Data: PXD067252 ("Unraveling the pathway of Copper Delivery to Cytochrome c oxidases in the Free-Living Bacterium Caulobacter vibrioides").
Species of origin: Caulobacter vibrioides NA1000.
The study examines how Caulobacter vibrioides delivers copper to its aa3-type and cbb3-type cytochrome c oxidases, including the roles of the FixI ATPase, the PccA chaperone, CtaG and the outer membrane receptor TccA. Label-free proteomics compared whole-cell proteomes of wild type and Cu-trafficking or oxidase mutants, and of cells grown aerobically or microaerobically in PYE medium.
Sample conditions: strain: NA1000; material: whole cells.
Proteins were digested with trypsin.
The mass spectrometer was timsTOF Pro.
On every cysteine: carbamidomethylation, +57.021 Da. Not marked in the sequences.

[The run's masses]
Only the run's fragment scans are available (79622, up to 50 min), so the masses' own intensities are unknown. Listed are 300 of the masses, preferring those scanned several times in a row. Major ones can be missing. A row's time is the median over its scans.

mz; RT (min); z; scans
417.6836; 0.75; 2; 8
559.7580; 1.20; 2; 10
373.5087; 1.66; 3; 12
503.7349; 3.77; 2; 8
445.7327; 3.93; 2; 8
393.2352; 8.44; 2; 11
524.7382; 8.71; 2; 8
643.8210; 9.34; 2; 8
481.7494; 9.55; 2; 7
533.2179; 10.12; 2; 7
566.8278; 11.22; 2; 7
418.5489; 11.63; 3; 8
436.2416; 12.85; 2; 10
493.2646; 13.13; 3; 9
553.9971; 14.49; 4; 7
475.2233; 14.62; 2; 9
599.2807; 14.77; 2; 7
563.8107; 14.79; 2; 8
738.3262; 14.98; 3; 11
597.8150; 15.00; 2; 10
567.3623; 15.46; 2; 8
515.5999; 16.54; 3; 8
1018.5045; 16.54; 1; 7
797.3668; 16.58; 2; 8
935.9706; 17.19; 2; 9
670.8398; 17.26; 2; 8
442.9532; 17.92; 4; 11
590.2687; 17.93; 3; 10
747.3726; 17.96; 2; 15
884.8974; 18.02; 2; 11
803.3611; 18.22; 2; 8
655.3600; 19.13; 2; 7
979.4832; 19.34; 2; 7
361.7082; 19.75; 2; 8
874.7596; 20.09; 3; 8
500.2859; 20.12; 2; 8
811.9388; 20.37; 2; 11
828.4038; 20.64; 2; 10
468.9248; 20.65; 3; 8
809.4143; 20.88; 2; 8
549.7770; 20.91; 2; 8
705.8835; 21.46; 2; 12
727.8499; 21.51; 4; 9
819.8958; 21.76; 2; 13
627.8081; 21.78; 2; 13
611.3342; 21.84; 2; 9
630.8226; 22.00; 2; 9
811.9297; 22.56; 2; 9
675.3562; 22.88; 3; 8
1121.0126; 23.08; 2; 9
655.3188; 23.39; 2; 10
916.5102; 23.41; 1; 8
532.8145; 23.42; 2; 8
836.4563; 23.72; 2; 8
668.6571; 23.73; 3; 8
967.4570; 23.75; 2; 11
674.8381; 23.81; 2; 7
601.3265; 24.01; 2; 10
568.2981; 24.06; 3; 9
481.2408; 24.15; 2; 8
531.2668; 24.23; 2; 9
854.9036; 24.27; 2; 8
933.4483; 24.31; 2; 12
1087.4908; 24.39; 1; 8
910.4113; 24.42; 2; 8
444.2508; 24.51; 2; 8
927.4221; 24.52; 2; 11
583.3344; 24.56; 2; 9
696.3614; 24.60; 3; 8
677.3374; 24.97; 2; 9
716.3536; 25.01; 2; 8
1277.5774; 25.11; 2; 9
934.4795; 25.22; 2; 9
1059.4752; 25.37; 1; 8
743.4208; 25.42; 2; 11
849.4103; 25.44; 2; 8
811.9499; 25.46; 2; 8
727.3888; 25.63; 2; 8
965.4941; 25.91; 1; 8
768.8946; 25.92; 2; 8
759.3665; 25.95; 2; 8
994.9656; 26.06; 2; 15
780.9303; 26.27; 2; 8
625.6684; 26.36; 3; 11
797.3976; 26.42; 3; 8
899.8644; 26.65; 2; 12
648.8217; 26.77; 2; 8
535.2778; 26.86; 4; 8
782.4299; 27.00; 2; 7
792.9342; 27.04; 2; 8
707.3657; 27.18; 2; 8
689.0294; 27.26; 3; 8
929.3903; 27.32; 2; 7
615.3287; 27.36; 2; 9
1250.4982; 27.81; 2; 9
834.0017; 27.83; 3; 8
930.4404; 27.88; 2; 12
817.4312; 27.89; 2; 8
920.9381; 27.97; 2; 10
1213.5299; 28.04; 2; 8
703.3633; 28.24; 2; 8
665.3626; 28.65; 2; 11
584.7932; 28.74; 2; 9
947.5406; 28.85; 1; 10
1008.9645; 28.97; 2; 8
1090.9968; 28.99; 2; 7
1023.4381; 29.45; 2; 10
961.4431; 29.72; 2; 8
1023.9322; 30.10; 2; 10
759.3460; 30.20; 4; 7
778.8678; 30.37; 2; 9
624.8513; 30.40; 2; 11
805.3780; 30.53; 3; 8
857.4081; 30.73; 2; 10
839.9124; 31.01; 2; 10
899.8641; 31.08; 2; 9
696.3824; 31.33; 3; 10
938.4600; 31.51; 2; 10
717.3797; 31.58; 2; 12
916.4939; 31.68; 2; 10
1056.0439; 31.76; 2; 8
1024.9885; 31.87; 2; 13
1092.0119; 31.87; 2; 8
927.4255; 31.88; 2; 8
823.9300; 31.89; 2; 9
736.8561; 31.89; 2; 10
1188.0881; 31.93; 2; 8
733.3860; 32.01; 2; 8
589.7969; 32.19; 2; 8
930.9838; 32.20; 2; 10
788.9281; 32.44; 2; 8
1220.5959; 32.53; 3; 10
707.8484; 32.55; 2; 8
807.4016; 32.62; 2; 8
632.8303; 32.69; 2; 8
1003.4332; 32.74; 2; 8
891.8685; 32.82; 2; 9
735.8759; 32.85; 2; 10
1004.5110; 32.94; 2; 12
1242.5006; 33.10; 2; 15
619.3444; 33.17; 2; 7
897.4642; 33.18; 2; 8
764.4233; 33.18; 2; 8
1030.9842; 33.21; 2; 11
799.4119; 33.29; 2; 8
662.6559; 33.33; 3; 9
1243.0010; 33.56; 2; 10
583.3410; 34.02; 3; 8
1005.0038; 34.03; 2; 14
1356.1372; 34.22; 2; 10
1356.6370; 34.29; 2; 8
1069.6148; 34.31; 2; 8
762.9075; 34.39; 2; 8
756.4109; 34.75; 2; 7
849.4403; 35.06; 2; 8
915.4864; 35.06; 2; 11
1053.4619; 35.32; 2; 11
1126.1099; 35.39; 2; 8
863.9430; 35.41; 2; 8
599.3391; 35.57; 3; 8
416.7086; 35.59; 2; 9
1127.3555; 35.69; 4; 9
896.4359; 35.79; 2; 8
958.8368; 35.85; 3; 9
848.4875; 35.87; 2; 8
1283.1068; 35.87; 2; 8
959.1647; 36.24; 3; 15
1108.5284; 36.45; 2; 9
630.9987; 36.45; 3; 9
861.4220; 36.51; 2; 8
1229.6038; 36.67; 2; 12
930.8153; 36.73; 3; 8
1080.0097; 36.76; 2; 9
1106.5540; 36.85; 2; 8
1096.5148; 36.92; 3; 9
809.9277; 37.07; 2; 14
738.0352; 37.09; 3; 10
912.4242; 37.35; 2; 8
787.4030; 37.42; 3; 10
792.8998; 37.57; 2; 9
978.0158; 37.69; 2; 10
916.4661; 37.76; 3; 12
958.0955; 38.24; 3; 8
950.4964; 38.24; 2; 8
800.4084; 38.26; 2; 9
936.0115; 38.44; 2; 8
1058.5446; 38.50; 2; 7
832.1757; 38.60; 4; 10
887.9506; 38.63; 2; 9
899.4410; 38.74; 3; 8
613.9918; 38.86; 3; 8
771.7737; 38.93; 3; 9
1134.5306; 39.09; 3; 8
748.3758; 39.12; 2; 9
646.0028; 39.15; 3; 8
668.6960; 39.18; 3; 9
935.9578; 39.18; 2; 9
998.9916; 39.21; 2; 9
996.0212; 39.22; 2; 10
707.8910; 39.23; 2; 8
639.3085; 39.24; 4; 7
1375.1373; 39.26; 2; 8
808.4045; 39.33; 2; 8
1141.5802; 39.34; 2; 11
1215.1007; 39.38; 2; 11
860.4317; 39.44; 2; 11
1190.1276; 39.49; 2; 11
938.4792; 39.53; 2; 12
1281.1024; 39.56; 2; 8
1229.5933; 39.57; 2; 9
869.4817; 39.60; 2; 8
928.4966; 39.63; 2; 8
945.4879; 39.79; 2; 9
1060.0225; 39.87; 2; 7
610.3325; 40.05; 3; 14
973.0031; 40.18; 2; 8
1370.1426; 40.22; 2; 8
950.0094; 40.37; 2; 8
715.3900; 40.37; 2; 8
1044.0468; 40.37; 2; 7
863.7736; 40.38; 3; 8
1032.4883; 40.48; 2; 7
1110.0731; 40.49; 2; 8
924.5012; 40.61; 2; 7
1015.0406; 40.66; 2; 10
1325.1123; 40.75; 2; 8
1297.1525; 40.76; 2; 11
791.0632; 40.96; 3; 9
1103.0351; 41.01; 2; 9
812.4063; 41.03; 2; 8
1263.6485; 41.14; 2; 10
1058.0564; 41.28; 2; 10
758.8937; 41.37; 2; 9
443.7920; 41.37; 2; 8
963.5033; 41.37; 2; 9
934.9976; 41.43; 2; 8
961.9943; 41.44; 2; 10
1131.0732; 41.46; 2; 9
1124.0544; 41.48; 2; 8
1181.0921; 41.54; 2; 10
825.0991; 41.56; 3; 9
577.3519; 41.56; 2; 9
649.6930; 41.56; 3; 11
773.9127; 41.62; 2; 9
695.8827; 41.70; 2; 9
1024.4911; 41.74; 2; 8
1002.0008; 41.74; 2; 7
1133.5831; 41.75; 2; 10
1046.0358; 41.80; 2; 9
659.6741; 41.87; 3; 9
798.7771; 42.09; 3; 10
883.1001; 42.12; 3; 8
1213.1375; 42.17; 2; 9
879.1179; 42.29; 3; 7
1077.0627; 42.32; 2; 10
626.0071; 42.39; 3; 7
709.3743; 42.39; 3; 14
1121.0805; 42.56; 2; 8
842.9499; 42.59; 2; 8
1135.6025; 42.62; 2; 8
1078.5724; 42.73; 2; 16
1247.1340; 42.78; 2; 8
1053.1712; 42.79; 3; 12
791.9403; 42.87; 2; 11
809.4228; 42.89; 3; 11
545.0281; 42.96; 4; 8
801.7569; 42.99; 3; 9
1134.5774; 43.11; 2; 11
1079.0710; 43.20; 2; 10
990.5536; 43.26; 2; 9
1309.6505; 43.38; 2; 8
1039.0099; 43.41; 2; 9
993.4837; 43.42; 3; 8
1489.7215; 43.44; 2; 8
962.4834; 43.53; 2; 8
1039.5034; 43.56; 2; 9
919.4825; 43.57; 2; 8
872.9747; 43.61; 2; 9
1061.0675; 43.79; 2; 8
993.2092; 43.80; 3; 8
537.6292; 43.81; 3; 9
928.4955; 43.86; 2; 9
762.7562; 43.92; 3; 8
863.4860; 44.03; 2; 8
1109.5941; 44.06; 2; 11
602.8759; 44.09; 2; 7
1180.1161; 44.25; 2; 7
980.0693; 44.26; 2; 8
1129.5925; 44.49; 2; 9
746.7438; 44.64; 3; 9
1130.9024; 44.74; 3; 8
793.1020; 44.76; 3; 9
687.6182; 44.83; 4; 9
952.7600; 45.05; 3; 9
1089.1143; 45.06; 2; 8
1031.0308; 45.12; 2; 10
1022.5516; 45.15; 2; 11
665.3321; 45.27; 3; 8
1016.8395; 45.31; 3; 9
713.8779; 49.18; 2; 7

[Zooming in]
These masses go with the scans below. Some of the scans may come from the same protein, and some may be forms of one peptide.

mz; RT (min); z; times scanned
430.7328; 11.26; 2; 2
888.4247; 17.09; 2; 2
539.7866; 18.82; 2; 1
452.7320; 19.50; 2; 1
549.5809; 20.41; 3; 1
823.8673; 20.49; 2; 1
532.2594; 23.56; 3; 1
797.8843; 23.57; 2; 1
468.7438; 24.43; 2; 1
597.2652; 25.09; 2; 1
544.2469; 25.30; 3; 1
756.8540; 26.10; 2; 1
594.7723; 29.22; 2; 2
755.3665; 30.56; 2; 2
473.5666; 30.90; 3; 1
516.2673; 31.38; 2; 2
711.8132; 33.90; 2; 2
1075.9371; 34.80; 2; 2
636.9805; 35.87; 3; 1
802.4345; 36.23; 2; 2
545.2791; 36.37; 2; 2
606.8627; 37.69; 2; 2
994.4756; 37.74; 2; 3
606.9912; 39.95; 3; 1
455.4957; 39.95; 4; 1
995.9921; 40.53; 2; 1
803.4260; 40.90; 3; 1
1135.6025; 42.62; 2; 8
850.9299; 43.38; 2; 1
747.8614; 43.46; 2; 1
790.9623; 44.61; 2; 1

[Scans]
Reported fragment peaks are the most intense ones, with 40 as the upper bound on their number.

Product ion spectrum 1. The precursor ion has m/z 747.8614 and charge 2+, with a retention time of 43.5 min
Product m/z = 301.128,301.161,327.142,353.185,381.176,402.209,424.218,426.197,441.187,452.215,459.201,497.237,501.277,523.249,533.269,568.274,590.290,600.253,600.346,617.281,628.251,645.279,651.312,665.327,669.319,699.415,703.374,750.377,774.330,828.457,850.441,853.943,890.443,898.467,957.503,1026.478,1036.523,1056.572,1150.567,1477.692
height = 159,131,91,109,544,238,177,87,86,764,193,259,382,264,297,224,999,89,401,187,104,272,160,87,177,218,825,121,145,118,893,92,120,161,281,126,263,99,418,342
Interpretation: ASWNWFLGSAEAR
P(correct): 99%
Interpreted peaks: 533.269 [y5], 590.290 [y6 +G], 703.374 [y7 +L], 850.441 [y8 +F], 1036.523 [y9 +W], 1150.567 [y10 +N], 459.201 [b4], 645.279 [b5 +W], 327.142 [b3-H2O], 441.187 [b4-H2O], 628.251 [b5-NH3], 774.330 [b6-H2O], 617.281 [a5], 301.128 [int(WN)]

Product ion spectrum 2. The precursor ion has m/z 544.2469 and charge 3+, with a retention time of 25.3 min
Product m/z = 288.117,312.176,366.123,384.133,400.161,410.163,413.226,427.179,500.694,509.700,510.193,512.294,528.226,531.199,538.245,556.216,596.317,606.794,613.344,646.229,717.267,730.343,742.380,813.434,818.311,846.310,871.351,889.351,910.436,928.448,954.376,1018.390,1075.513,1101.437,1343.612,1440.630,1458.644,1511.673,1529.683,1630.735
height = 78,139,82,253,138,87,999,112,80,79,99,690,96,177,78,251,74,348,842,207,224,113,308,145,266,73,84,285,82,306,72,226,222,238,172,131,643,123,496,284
Interpretation: TADMHFDAETVTHR
P(correct): 99%
Interpreted peaks: 312.176 [y2 +HR], 413.226 [y3 +T], 512.294 [y4 +V], 613.344 [y5 +T], 742.380 [y6 +E], 813.434 [y7 +A], 928.448 [y8 +D], 1075.513 [y9 +F], 606.794 [y10 2+ +H], 1343.612 [y11 +M], 1458.644 [y12 +D], 1529.683 [y13 +A], 288.117 [b3 +TAD], 556.216 [b5 +MH], 818.311 [b7 +FD], 889.351 [b8 +A], 1018.390 [b9 +E], 509.700 [b9 2+], 596.317 [y5-NH3], 910.436 [y8-H2O], 1440.630 [y12-H2O], 1511.673 [y13-H2O], 871.351 [b8-H2O], 500.694 [b9-H2O 2+], 1101.437 [b10-H2O], 528.226 [a5], 538.245 [p-H2O 3+], 1630.735 [p], 384.133 [int(DMH)], 400.161 [int(HFD)], 531.199 [int(DMHF)]

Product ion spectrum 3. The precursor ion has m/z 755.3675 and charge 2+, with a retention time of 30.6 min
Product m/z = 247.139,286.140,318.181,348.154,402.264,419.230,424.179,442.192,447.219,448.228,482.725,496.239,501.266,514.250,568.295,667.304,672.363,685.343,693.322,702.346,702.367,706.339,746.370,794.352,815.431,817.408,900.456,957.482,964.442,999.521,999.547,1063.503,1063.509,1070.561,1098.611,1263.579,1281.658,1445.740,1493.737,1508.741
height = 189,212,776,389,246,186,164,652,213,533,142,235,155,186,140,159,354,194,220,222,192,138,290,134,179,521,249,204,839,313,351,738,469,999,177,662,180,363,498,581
Interpretation: VFAEVM(ox)ADNDAALK
P(correct): 99%
Interpreted peaks: 402.264 [y4], 746.370 [y7 +DND], 817.408 [y8 +A], 964.442 [y9 +M(ox)], 482.725 [y9 2+], 1063.509 [y10 +V], 1263.579 [y12 +AE], 318.181 [b3 +VFA], 447.219 [b4 +E], 693.322 [b6 +VM(ox)], 419.230 [a4], 348.154 [int(FAE)]

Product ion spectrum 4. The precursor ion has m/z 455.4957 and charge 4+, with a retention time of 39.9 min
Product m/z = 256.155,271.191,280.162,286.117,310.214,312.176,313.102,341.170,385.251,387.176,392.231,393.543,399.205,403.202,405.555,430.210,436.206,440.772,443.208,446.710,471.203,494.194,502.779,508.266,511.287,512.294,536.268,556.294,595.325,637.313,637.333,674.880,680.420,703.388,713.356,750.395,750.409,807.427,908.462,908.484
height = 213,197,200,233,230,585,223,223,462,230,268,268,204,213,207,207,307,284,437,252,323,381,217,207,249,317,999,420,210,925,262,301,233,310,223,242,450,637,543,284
Interpretation: GGAPMGLLTLTGLTSHHR
P(correct): 99%
Interpreted peaks: 312.176 [y2 +HR], 536.268 [y4 +SH], 637.313 [y5 +T], 750.395 [y6 +L], 807.427 [y7 +G], 908.462 [y8 +T], 511.287 [y9 2+ +L], 674.880 [y12 2+ +LLT], 703.388 [y13 2+ +G], 471.203 [b6], 443.208 [a6], 399.205 [int(PMGL)]

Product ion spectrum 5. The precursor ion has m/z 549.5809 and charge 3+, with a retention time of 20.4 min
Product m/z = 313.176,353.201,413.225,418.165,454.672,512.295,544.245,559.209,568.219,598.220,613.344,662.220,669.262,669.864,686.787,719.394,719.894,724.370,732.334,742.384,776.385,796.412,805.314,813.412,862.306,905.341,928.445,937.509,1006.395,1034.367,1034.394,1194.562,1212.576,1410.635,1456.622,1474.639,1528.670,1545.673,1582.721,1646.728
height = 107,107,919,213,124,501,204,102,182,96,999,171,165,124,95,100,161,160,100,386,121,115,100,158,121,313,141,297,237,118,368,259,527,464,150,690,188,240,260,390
Compared with scan 2, this peptide measures about 16.00 Da heavier. The peaks in common include that scan's y3, y4, y5, y6 and y8. Shifted by that mass: scan 2's b8 to 905.341, b9 to 1034.394, y12 to 1474.639, y13 to 1545.673.
Interpretation: TADM(ox)HFDAETVTHR
P(correct): 99%
Interpreted peaks: 413.225 [y3 +THR], 512.295 [y4 +V], 613.344 [y5 +T], 742.384 [y6 +E], 813.412 [y7 +A], 928.445 [y8 +D], 1212.576 [y10 +HF], 1474.639 [y12 +DM(ox)], 1545.673 [y13 +A], 905.341 [b8], 1034.394 [b9 +E], 568.219 [b10 2+ +T], 724.370 [y6-H2O], 1194.562 [y10-H2O], 1410.635 [y12-CH4SO], 1456.622 [y12-H2O], 1528.670 [y13-NH3], 559.209 [b10-H2O 2+], 1006.395 [a9], 1646.728 [p]

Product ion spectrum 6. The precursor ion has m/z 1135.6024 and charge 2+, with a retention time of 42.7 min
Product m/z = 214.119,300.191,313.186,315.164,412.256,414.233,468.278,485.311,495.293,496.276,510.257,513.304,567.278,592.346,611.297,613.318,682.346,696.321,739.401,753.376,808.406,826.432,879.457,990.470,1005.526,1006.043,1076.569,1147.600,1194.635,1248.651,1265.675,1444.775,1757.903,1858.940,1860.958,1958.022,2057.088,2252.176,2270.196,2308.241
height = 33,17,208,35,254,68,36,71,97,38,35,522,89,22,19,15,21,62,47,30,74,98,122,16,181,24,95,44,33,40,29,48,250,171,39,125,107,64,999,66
Interpretation: NVVVTPESPVTAAPVLEGFDTK
P(correct): 99%
Interpreted peaks: 510.257 [y4], 567.278 [y5 +G], 696.321 [y6 +E], 1005.526 [y9 +PVL], 1076.569 [y10 +A], 1147.600 [y11 +A], 1248.651 [y12 +T], 1444.775 [y14 +PV], 1757.903 [y17 +PES], 879.457 [y17 2+], 1858.940 [y18 +T], 1958.022 [y19 +V], 2057.088 [y20 +V], 214.119 [b2 +NV], 313.186 [b3 +V], 412.256 [b4 +V], 513.304 [b5 +T], 739.401 [b7 +PE], 826.432 [b8 +S], 1194.635 [b12], 1265.675 [b13 +A], 495.293 [b5-H2O], 496.276 [b5-NH3], 592.346 [b6-H2O], 485.311 [a5], 2270.196 [p], 300.191 [int(VVT)]

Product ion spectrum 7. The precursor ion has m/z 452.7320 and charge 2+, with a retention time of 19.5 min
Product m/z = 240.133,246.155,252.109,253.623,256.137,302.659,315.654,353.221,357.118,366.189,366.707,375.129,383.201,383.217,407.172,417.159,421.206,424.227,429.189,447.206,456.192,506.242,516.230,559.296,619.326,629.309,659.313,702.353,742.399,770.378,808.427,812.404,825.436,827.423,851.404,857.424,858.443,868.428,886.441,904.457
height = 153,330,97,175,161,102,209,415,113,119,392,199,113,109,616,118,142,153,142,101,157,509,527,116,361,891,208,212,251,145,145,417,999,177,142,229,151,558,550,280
Interpretation: no reliable match

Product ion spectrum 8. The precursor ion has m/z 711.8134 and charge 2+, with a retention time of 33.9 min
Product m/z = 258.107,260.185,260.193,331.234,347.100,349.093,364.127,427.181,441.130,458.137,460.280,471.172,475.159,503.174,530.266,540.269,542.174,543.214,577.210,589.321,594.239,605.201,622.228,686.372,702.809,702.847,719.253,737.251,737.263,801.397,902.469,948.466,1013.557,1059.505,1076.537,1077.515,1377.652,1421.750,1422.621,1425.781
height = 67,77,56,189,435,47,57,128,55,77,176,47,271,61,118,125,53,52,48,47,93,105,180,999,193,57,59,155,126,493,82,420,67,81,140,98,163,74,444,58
Interpretation: CGEQFDPEEALK
P(correct): 99%
Interpreted peaks: 260.193 [y2 +LK], 331.234 [y3 +A], 460.280 [y4 +E], 589.321 [y5 +E], 686.372 [y6 +P], 801.397 [y7 +D], 948.466 [y8 +F], 1076.537 [y9 +Q], 347.100 [b3 +CGE], 475.159 [b4 +Q], 622.228 [b5 +F], 737.251 [b6 +D], 1059.505 [y9-NH3], 458.137 [b4-NH3], 605.201 [b5-NH3], 719.253 [b6-H2O], 702.809 [p-H2O 2+], 1422.621 [p], 258.107 [int(EQ)], 427.181 [int(PEEA)], 471.172 [int(DPEE)], 540.269 [int(PEEAL)]

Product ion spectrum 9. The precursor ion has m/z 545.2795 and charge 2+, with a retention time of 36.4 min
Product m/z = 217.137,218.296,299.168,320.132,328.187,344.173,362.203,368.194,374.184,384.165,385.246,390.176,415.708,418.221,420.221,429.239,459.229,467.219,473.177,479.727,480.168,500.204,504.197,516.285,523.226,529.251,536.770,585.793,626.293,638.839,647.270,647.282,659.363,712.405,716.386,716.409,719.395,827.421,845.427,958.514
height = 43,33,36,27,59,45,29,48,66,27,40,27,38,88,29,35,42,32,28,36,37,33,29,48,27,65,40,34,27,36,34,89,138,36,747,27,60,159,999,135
Interpretation: MLEGLQGWR
P(correct): 99%
Interpreted peaks: 418.221 [y3 +GWR], 659.363 [y5 +LQ], 716.386 [y6 +G], 845.427 [y7 +E], 958.514 [y8 +L], 344.173 [y2-NH3], 529.251 [y4-NH3], 827.421 [y7-H2O], 217.137 [a2], 536.770 [p-NH3 2+]

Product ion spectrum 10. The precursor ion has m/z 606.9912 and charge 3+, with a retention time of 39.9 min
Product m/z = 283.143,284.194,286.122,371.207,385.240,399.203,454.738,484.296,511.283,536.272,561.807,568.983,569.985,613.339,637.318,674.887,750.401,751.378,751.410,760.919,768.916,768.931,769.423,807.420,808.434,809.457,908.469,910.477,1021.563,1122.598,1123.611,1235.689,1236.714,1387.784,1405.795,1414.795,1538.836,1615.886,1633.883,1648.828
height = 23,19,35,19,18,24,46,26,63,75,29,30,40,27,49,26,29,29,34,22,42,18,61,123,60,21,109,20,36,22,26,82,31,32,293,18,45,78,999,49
The same neutral mass as scan 4, at another charge and at about the same time. Shared peaks include scan 4's y4, y5, y6, y7, y8, y9 2+ and y12 2+.
Interpretation: GGAPMGLLTLTGLTSHHR
P(correct): 99%
Interpreted peaks: 536.272 [y4], 637.318 [y5 +T], 750.401 [y6 +L], 807.420 [y7 +G], 908.469 [y8 +T], 454.738 [y8 2+], 1021.563 [y9 +L], 511.283 [y9 2+], 1122.598 [y10 +T], 561.807 [y10 2+], 1235.689 [y11 +L], 674.887 [y12 2+ +L], 1405.795 [y13 +G], 768.916 [y14 2+ +M], 1633.883 [y15 +P], 568.983 [y16 3+ +A], 283.143 [b4], 1387.784 [y13-H2O], 1615.886 [y15-H2O], 808.434 [y15-H2O 2+], 286.122 [int(PMG)], 399.203 [int(PMGL)], 613.339 [int(PMGLLT)], 769.423 [y14 2+ M+1]

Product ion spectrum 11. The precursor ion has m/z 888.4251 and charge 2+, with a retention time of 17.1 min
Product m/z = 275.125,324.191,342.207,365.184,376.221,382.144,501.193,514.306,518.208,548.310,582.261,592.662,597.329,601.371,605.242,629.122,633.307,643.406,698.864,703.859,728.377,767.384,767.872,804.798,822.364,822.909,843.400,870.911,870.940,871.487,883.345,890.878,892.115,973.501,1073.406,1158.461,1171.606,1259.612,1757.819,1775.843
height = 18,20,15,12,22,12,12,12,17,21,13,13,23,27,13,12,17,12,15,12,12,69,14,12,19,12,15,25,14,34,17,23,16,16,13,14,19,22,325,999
Interpretation: QDHHSAQQQDAIIER
P(correct): 60%
Interpreted peaks: 601.371 [y5], 1171.606 [y10], 518.208 [b4], 605.242 [b5 +S], 501.193 [b4-NH3], 1158.461 [b10-NH3], 1775.843 [p]

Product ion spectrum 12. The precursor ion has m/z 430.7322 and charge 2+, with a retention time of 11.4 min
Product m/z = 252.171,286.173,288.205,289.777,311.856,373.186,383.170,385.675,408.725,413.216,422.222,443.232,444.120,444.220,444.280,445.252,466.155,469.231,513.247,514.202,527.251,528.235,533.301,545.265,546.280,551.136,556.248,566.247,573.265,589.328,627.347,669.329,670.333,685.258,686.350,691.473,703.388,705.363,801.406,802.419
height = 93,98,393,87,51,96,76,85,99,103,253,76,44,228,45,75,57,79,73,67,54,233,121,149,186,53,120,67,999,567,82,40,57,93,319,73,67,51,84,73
Interpretation: RDTAEIR
P(correct): 85%
Other candidates: RDTAELR, 10%
Leucine and isoleucine cannot be told apart here.
Interpreted peaks for the first candidate: 288.205 [y2 +IR], 589.328 [y5 +TAE], 373.186 [b3 +RDT], 444.220 [b4 +A], 573.265 [b5 +E], 686.350 [b6 +I], 669.329 [b6-NH3], 422.222 [p-NH3 2+]

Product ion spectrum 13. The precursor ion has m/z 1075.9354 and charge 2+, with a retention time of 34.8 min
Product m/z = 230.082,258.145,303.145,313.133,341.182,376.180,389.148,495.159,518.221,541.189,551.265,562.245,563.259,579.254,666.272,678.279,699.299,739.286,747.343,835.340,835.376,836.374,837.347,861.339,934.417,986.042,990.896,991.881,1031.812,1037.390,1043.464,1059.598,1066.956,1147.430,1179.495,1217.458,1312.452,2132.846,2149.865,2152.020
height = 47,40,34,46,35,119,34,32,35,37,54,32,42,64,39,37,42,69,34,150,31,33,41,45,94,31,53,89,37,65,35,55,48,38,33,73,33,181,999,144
Interpretation: none found

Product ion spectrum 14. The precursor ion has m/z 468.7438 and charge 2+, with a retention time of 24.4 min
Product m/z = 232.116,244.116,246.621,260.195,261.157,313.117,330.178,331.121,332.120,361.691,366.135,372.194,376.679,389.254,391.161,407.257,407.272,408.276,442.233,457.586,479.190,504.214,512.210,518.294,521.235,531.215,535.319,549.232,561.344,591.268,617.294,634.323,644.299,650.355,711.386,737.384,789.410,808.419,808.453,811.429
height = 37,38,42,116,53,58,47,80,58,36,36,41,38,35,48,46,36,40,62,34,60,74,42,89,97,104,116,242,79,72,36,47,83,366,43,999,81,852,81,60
Interpretation: GAASDQFLK
P(correct): 99%
Interpreted peaks: 260.195 [y2 +LK], 407.272 [y3 +F], 535.319 [y4 +Q], 650.355 [y5 +D], 737.384 [y6 +S], 808.419 [y7 +A], 389.254 [y3-H2O], 518.294 [y4-NH3], 512.210 [b6-H2O], 391.161 [int(DQF)]

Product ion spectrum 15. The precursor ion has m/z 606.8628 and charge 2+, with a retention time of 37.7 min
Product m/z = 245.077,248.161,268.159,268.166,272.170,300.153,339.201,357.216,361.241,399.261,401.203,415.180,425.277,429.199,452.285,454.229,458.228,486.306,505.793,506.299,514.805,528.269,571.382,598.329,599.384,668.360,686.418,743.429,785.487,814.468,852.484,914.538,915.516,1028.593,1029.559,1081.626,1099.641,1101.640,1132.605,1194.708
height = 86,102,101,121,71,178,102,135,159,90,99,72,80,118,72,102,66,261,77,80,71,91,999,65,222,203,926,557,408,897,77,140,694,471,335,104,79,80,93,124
Interpretation: IALTAGDPLLTK
P(correct): 99%
Interpreted peaks: 248.161 [y2 +TK], 361.241 [y3 +L], 571.382 [y5 +PL], 686.418 [y6 +D], 743.429 [y7 +G], 814.468 [y8 +A], 915.516 [y9 +T], 1028.593 [y10 +L], 514.805 [y10 2+], 1099.641 [y11 +A], 399.261 [b4], 852.484 [b9], 505.793 [y10-H2O 2+], 1081.626 [y11-H2O], 452.285 [b5-H2O], 357.216 [int(ALTA)], 425.277 [int(PLLT)], 506.299 [y10-H2O 2+ M+1]
Probable second peptide in the scan: ALDEVSLTIPR [z=2] - 272.170 [y2], 300.153 [b3], 429.199 [b4], 486.306 [y4], 528.269 [b5], 599.384 [y5], 785.487 [y7], 914.538 [y8], 1029.559 [y9]

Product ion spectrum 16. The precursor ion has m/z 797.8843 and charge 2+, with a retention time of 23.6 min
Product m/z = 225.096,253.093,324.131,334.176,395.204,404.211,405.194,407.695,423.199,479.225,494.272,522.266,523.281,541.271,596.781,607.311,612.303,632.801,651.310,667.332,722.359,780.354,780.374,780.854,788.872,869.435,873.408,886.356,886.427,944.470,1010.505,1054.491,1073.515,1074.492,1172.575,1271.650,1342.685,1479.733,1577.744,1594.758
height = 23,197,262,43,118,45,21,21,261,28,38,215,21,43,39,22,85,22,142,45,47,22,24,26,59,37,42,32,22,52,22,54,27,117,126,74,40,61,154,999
Interpretation: DHAVVEAFNAHAADK
P(correct): 99%
Interpreted peaks: 404.211 [y4], 541.271 [y5 +H], 612.303 [y6 +A], 873.408 [y8 +FN], 944.470 [y9 +A], 1073.515 [y10 +E], 1172.575 [y11 +V], 1271.650 [y12 +V], 1342.685 [y13 +A], 1479.733 [y14 +H], 253.093 [b2 +DH], 324.131 [b3 +A], 423.199 [b4 +V], 522.266 [b5 +V], 651.310 [b6 +E], 722.359 [b7 +A], 1054.491 [b10 +FNA], 405.194 [b4-H2O], 225.096 [a2], 395.204 [a4], 494.272 [a5], 788.872 [p-H2O 2+], 1594.758 [p]

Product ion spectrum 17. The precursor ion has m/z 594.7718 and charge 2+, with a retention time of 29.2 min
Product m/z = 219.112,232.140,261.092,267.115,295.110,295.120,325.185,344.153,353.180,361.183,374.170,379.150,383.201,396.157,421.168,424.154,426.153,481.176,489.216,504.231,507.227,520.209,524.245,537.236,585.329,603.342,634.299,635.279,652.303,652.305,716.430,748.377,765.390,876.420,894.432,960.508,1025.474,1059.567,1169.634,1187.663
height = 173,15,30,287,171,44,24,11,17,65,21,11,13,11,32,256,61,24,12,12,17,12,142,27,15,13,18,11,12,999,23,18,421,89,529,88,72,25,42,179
Interpretation: YMEIGAYEGR
P(correct): 99%
Interpreted peaks: 232.140 [y2 +GR], 361.183 [y3 +E], 524.245 [y4 +Y], 652.305 [y6 +GA], 765.390 [y7 +I], 383.201 [y7 2+], 894.432 [y8 +E], 1025.474 [y9 +M], 295.110 [b2 +YM], 424.154 [b3 +E], 537.236 [b4 +I], 344.153 [y3-NH3], 634.299 [y6-H2O], 635.279 [y6-NH3], 876.420 [y8-H2O], 504.231 [y9-H2O 2+], 267.115 [a2], 396.157 [a3], 261.092 [int(ME)]

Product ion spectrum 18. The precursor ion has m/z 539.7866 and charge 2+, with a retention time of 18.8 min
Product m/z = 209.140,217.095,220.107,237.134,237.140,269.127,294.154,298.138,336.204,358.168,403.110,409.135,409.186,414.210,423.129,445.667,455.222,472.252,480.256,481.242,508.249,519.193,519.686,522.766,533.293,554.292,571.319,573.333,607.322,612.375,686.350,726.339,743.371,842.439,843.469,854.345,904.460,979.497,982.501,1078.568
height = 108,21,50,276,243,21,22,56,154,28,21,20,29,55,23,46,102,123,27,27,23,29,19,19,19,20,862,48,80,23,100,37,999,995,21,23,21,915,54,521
Interpretation: VHVGDVPAER
P(correct): 99%
Interpreted peaks: 472.252 [y4], 571.319 [y5 +V], 686.350 [y6 +D], 743.371 [y7 +G], 842.439 [y8 +V], 979.497 [y9 +H], 237.134 [b2 +VH], 336.204 [b3 +V], 508.249 [b5 +GD], 607.322 [b6 +V], 904.460 [b9 +PAE], 358.168 [y3-NH3], 455.222 [y4-NH3], 554.292 [y5-NH3], 726.339 [y7-NH3], 481.242 [y9-H2O 2+], 209.140 [a2], 480.256 [a5], 1078.568 [p], 298.138 [int(PAE)], 409.186 [int(HVGD)]

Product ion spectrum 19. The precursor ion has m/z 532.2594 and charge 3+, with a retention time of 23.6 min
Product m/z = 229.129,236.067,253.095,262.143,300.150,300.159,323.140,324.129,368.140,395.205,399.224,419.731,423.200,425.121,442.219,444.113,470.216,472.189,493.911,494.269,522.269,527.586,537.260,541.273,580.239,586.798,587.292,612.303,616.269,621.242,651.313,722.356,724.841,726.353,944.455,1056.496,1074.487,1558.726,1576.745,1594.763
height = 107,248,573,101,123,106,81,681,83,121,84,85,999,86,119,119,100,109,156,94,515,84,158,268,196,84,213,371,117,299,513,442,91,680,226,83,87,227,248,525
The same neutral mass as scan 16, at another charge and at about the same time. The peaks in common include that scan's b3, b4, b5, b6, b7, y5, y6 and y9.
Interpretation: DHAVVEAFNAHAADK
P(correct): 99%
Interpreted peaks: 262.143 [y2 +DK], 541.273 [y5 +HAA], 612.303 [y6 +A], 726.353 [y7 +N], 944.455 [y9 +AF], 537.260 [y10 2+ +E], 586.798 [y11 2+ +V], 253.095 [b2 +DH], 324.129 [b3 +A], 423.200 [b4 +V], 522.269 [b5 +V], 651.313 [b6 +E], 722.356 [b7 +A], 724.841 [b14 2+], 395.205 [a4], 1594.763 [p], 300.159 [int(VEA)], 399.224 [int(AVVE)], 470.216 [int(FNAH)]

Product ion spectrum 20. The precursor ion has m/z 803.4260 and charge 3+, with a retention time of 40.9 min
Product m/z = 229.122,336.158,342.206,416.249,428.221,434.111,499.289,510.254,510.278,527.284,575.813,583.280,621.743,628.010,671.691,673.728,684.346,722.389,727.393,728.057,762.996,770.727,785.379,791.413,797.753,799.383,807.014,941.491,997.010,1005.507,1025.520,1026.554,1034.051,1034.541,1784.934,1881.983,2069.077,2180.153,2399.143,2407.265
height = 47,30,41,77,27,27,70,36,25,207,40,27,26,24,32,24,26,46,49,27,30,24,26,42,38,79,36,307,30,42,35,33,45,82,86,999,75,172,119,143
Interpretation: VELGQPGGFYLRPGIGLAYTDGK
P(correct): 90%
Interpreted peaks: 583.280 [y5], 1784.934 [y17], 1881.983 [y18 +P], 941.491 [y18 2+], 1005.507 [y19 2+ +Q], 1034.051 [y20 2+ +G], 2180.153 [y21 +L], 229.122 [b2 +VE], 342.206 [b3 +L], 527.284 [b5 +GQ], 997.010 [y19-NH3 2+], 1025.520 [y20-NH3 2+], 510.254 [b5-NH3], 727.393 [b14-H2O 2+], 499.289 [a5], 797.753 [p-NH3 3+], 336.158 [int(AYT)]

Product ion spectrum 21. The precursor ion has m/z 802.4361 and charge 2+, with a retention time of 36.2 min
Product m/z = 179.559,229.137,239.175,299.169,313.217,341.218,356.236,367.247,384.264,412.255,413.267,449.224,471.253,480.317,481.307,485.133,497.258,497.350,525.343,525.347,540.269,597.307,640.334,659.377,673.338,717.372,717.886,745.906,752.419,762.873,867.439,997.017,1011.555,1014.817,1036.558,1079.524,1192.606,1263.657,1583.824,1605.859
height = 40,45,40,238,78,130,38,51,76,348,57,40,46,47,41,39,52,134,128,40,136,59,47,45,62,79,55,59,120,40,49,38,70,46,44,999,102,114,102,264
Interpretation: IGGIALPDDLAAGQHR
P(correct): 99%
Interpreted peaks: 497.258 [y4], 752.419 [y7 +LAA], 867.439 [y8 +D], 1079.524 [y10 +PD], 540.269 [y10 2+], 1192.606 [y11 +L], 1263.657 [y12 +A], 717.372 [y14 2+ +GI], 341.218 [b4], 412.255 [b5 +A], 525.343 [b6 +L], 1036.558 [b11]

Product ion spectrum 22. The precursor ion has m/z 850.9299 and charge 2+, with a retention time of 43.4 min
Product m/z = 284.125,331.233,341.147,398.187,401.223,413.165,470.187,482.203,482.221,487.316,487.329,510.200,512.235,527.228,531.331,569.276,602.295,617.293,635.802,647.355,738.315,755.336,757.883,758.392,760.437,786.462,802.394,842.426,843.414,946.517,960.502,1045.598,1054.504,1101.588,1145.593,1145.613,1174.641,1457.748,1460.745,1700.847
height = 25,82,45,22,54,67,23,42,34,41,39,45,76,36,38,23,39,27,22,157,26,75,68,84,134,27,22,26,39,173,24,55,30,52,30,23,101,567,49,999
Interpretation: WGPGEEVWLCGVAIK
P(correct): 99%
Interpreted peaks: 331.233 [y3 +AIK], 487.329 [y5 +GV], 647.355 [y6 +C], 760.437 [y7 +L], 946.517 [y8 +W], 1045.598 [y9 +V], 1174.641 [y10 +E], 1457.748 [y13 +PGE], 757.883 [y14 2+ +G], 398.187 [b4], 527.228 [b5 +E], 755.336 [b7 +EV], 1054.504 [b9 +WL], 842.426 [p-NH3 2+], 1700.847 [p], 284.125 [int(PGE)], 341.147 [int(GPGE)], 413.165 [int(PGEE)], 512.235 [int(PGEEV)]

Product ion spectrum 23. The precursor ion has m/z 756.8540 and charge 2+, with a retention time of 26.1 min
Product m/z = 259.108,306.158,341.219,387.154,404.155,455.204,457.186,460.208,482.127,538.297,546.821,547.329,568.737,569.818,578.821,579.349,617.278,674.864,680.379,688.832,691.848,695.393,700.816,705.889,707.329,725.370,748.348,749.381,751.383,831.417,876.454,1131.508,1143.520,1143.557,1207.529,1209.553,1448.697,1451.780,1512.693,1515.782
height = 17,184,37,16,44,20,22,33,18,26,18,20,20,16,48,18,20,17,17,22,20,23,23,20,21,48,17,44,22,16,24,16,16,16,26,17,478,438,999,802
Interpretation: LVQFDRDM(ox)ADMR
P(correct): 60%
Interpreted peaks: 306.158 [y2 +MR], 341.219 [b3 +LVQ], 1207.529 [b10], 404.155 [y3-NH3], 748.348 [p-NH3 2+], 1512.693 [p]

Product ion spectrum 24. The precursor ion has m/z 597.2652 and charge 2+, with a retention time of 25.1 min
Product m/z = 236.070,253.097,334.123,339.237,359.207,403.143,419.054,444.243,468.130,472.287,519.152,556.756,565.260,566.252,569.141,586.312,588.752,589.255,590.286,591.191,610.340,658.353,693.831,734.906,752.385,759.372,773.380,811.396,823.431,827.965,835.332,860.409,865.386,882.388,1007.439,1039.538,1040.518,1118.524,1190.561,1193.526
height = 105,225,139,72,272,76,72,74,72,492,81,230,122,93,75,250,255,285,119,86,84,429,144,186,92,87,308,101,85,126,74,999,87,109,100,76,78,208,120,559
Interpretation: WM(ox)SDADLPSR
P(correct): 99%
Interpreted peaks: 359.207 [y3 +PSR], 472.287 [y4 +L], 658.353 [y6 +AD], 773.380 [y7 +D], 860.409 [y8 +S], 1007.439 [y9 +M(ox)], 334.123 [b2 +WM(ox)], 835.332 [b7], 403.143 [b3-H2O], 588.752 [p-NH3 2+], 1193.526 [p], 589.255 [p-NH3 2+ M+1]

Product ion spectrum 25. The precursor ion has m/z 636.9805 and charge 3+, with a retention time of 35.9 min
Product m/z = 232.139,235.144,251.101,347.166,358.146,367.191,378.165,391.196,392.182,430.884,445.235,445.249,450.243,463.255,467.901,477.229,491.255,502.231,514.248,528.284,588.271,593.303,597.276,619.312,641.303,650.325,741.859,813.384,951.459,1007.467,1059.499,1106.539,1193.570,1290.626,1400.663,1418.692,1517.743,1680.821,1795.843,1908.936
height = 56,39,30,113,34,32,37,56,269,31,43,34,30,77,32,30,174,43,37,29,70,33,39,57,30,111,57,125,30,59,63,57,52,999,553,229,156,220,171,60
Interpretation: LDYVQPSVGHYGVFN(deam)GR
P(correct): 99%
Interpreted peaks: 232.139 [y2 +GR], 347.166 [y3 +N(deam)], 593.303 [y5 +VF], 650.325 [y6 +G], 813.384 [y7 +Y], 1007.467 [y9 +GH], 1106.539 [y10 +V], 1193.570 [y11 +S], 1290.626 [y12 +P], 1418.692 [y13 +Q], 1517.743 [y14 +V], 1680.821 [y15 +Y], 1795.843 [y16 +D], 392.182 [b3 +LDY], 491.255 [b4 +V], 619.312 [b5 +Q], 1400.663 [y13-H2O], 463.255 [a4], 1908.936 [p], 378.165 [int(DYV)], 391.196 [int(YVQ)], 641.303 [int(PSVGHY)]

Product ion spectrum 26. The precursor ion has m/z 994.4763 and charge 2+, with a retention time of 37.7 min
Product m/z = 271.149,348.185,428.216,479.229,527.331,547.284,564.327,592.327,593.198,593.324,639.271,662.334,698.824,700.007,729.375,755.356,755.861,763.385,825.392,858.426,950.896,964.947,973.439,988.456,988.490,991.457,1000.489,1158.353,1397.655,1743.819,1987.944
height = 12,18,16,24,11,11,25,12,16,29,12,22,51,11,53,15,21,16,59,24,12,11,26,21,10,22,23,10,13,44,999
Interpretation: MLYALHEAAYYASTPMR
P(correct): 99%
Interpreted peaks: 662.334 [y6], 825.392 [y7 +Y], 988.456 [y8 +Y], 698.824 [y12 2+], 755.356 [y13 2+ +L], 1743.819 [y15 +YA], 479.229 [b4], 592.327 [b5 +L], 729.375 [b6 +H], 858.426 [b7 +E], 1000.489 [b9 +AA], 1397.655 [b12 +YYA], 1987.944 [p], 755.861 [y13 2+ M+1]

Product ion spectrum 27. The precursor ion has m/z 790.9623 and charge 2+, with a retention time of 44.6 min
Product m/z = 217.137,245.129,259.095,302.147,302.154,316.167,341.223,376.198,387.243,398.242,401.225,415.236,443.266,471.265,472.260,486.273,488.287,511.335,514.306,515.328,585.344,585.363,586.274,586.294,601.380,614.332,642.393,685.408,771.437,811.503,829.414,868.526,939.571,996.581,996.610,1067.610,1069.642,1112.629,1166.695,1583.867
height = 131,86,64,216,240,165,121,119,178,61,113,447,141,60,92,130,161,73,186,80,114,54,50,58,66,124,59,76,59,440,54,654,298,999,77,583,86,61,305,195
Interpretation: VAMIVAGAGPLLLAER
P(correct): 99%
Interpreted peaks: 488.287 [y4], 811.503 [y7 +PLL], 868.526 [y8 +G], 939.571 [y9 +A], 996.581 [y10 +G], 1067.610 [y11 +A], 1166.695 [y12 +V], 302.154 [b3 +VAM], 415.236 [b4 +I], 514.306 [b5 +V], 585.344 [b6 +A], 471.265 [y4-NH3], 387.243 [a4], 316.167 [int(AMI)]

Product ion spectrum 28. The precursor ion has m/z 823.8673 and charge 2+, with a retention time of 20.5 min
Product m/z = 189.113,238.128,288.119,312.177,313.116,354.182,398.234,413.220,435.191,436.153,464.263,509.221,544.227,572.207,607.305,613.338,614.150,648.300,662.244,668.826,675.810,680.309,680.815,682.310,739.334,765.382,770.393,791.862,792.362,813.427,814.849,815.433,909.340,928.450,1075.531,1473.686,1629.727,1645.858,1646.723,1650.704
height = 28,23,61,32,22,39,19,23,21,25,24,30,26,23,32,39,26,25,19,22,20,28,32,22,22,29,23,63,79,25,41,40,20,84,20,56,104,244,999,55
The same neutral mass as scan 5, in a different charge state and at about the same time. The peaks in common include scan 5's y3, y5, y7 and y8.
Interpretation: TADM(ox)HFDAETVTHR
P(correct): 90%
Interpreted peaks: 312.177 [y2 +HR], 413.220 [y3 +T], 613.338 [y5 +TV], 813.427 [y7 +AE], 928.450 [y8 +D], 1075.531 [y9 +F], 680.309 [y11 2+ +M(ox)H], 288.119 [b3 +TAD], 572.207 [b5 +M(ox)H], 791.862 [p-CH4SO 2+], 814.849 [p-H2O 2+], 1646.723 [p], 680.815 [y11 2+ M+1], 792.362 [p-CH4SO 2+ M+1]

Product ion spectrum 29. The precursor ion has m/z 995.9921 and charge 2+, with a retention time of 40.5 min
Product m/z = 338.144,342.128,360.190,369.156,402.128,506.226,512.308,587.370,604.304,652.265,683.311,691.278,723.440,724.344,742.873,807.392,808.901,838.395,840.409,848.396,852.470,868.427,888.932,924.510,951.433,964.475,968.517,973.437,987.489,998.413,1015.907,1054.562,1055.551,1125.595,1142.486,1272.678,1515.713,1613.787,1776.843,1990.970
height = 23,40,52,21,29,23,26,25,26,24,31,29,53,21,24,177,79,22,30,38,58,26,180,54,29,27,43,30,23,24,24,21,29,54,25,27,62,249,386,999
Interpretation: LTYPEDFAMAEHLAGVAR
P(correct): 90%
Interpreted peaks: 723.440 [y7], 852.470 [y8 +E], 1054.562 [y10 +MA], 1125.595 [y11 +A], 1272.678 [y12 +F], 1613.787 [y15 +PED], 807.392 [y15 2+], 1776.843 [y16 +Y], 888.932 [y16 2+], 604.304 [b5], 360.190 [b3-H2O], 848.396 [b7-H2O], 987.489 [p-NH3 2+], 691.278 [int(PEDFAM)]

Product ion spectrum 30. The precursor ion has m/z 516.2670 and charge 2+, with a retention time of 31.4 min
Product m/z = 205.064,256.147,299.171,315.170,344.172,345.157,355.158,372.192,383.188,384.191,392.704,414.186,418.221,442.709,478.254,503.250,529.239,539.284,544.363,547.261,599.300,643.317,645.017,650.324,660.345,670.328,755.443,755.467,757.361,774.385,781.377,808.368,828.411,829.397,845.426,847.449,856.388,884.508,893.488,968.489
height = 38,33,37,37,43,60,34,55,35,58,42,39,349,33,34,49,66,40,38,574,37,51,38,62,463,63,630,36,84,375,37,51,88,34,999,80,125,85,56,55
Interpretation: SVANLEGWR
P(correct): 99%
Interpreted peaks: 418.221 [y3 +GWR], 547.261 [y4 +E], 660.345 [y5 +L], 774.385 [y6 +N], 845.426 [y7 +A], 372.192 [b4], 344.172 [y2-NH3], 643.317 [y5-NH3], 757.361 [y6-NH3], 828.411 [y7-NH3], 355.158 [b4-NH3], 299.171 [int(ANL)]

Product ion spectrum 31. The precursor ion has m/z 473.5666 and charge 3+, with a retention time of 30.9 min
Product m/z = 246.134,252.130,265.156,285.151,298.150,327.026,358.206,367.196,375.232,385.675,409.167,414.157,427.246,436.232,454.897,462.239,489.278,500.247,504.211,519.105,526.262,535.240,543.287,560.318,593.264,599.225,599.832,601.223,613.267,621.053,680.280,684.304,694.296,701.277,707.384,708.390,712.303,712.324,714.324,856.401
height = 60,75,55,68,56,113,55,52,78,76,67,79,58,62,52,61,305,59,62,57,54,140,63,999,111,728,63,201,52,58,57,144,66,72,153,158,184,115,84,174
Interpretation: M(ox)HAGADLFANVTR
P(correct): 90%
Interpreted peaks: 375.232 [y3 +VTR], 489.278 [y4 +N], 560.318 [y5 +A], 707.384 [y6 +F], 599.225 [b6], 712.303 [b7 +L], 358.206 [y3-NH3], 543.287 [y5-NH3], 694.296 [b7-H2O]

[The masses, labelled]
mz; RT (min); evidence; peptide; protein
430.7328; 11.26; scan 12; RDTAEIR; Acetyltransferase, GNAT family (A0A0H3C8U3)
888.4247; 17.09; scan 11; QDHHSAQQQDAIIER (uncertain); HATPase superfamily protein (A0A0H3C7A1), if the peptide is right
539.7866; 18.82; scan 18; VHVGDVPAER; Acetyltransferase, GNAT family (A0A0H3C8U3)
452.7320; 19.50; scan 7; unassigned; -
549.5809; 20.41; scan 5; TADM(ox)HFDAETVTHR; S-adenosylmethionine-dependent methyltransferase (A0A0H3C5V4)
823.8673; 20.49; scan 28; TADM(ox)HFDAETVTHR; S-adenosylmethionine-dependent methyltransferase (A0A0H3C5V4)
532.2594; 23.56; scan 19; DHAVVEAFNAHAADK; S-adenosylmethionine-dependent methyltransferase (A0A0H3C5V4)
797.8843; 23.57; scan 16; DHAVVEAFNAHAADK; S-adenosylmethionine-dependent methyltransferase (A0A0H3C5V4)
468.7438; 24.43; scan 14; GAASDQFLK; ispDF
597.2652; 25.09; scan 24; WM(ox)SDADLPSR; Acetyltransferase (A0A0H3C9M8)
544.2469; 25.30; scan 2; TADMHFDAETVTHR; S-adenosylmethionine-dependent methyltransferase (A0A0H3C5V4)
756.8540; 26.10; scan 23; LVQFDRDM(ox)ADMR (uncertain); Poly(3-hydroxyalkanoate) depolymerase (A0A0H3C4T8), if the peptide is right
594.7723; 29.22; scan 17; YMEIGAYEGR; S-adenosylmethionine-dependent methyltransferase (A0A0H3C5V4)
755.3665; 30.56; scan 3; VFAEVM(ox)ADNDAALK; Acetyltransferase (A0A0H3C9M8)
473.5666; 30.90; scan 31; M(ox)HAGADLFANVTR; Poly(3-hydroxyalkanoate) depolymerase (A0A0H3C4T8)
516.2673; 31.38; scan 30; SVANLEGWR; HEAT repeat domain-containing protein (A0A0H3CB19)
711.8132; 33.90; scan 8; CGEQFDPEEALK; TIGR02300 family protein (A0A0H3CDT2)
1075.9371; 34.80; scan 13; unassigned; -
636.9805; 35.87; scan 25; LDYVQPSVGHYGVFN(deam)GR; Poly(3-hydroxyalkanoate) depolymerase (A0A0H3C4T8)
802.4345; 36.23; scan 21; IGGIALPDDLAAGQHR; Pseudouridine synthase (A0A0H3C9F0)
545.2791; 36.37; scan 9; MLEGLQGWR; ispDF
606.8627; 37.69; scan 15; IALTAGDPLLTK; ispDF
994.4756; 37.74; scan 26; MLYALHEAAYYASTPMR; Poly(3-hydroxyalkanoate) depolymerase (A0A0H3C4T8)
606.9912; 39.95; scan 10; GGAPMGLLTLTGLTSHHR; Acetyltransferase (A0A0H3C9M8)
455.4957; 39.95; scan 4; GGAPMGLLTLTGLTSHHR; Acetyltransferase (A0A0H3C9M8)
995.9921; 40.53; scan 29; LTYPEDFAMAEHLAGVAR; ispDF
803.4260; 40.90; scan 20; VELGQPGGFYLRPGIGLAYTDGK; Lipid A 3-O-deacylase PagL (A0A0H3CBQ1)
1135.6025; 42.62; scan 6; NVVVTPESPVTAAPVLEGFDTK; ABC transporter ATP-binding protein (A0A0H3C4N4)
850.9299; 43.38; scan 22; WGPGEEVWLCGVAIK; ispDF
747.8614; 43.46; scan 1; ASWNWFLGSAEAR; Acetyltransferase (A0A0H3C9M8)
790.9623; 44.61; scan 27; VAMIVAGAGPLLLAER; AmpG protein (A0A0H3C4J9)

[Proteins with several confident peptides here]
- Scans 1, 3, 4, 10 and 24: 4 peptides of Acetyltransferase (CCNA_01531, A0A0H3C9M8). These scans cover residues 27-36, 60-77, 79-91 and 116-129 of its 184 residues.
- Scans 2, 5, 16, 17, 19 and 28: 3 peptides of S-adenosylmethionine-dependent methyltransferase (CCNA_00065, A0A0H3C5V4). These scans cover residues 2-15, 45-59 and 94-103 of its 257 residues.
- Scans 9, 14, 15, 22 and 29: 5 peptides of Bifunctional enzyme IspD/IspF (ispDF, B8GW85). These scans cover residues 63-71, 194-223, 236-250 and 294-302 of its 382 residues.
- Scans 12 and 18: 2 peptides of Acetyltransferase, GNAT family (CCNA_01789, A0A0H3C8U3). These scans cover residues 87-93 and 129-138 of its 171 residues.
- Scans 25, 26 and 31: 3 peptides of Poly(3-hydroxyalkanoate) depolymerase (CCNA_00250, A0A0H3C4T8). These scans cover residues 1-17, 43-55 and 379-395 of its 420 residues. Scan 23 may belong here too.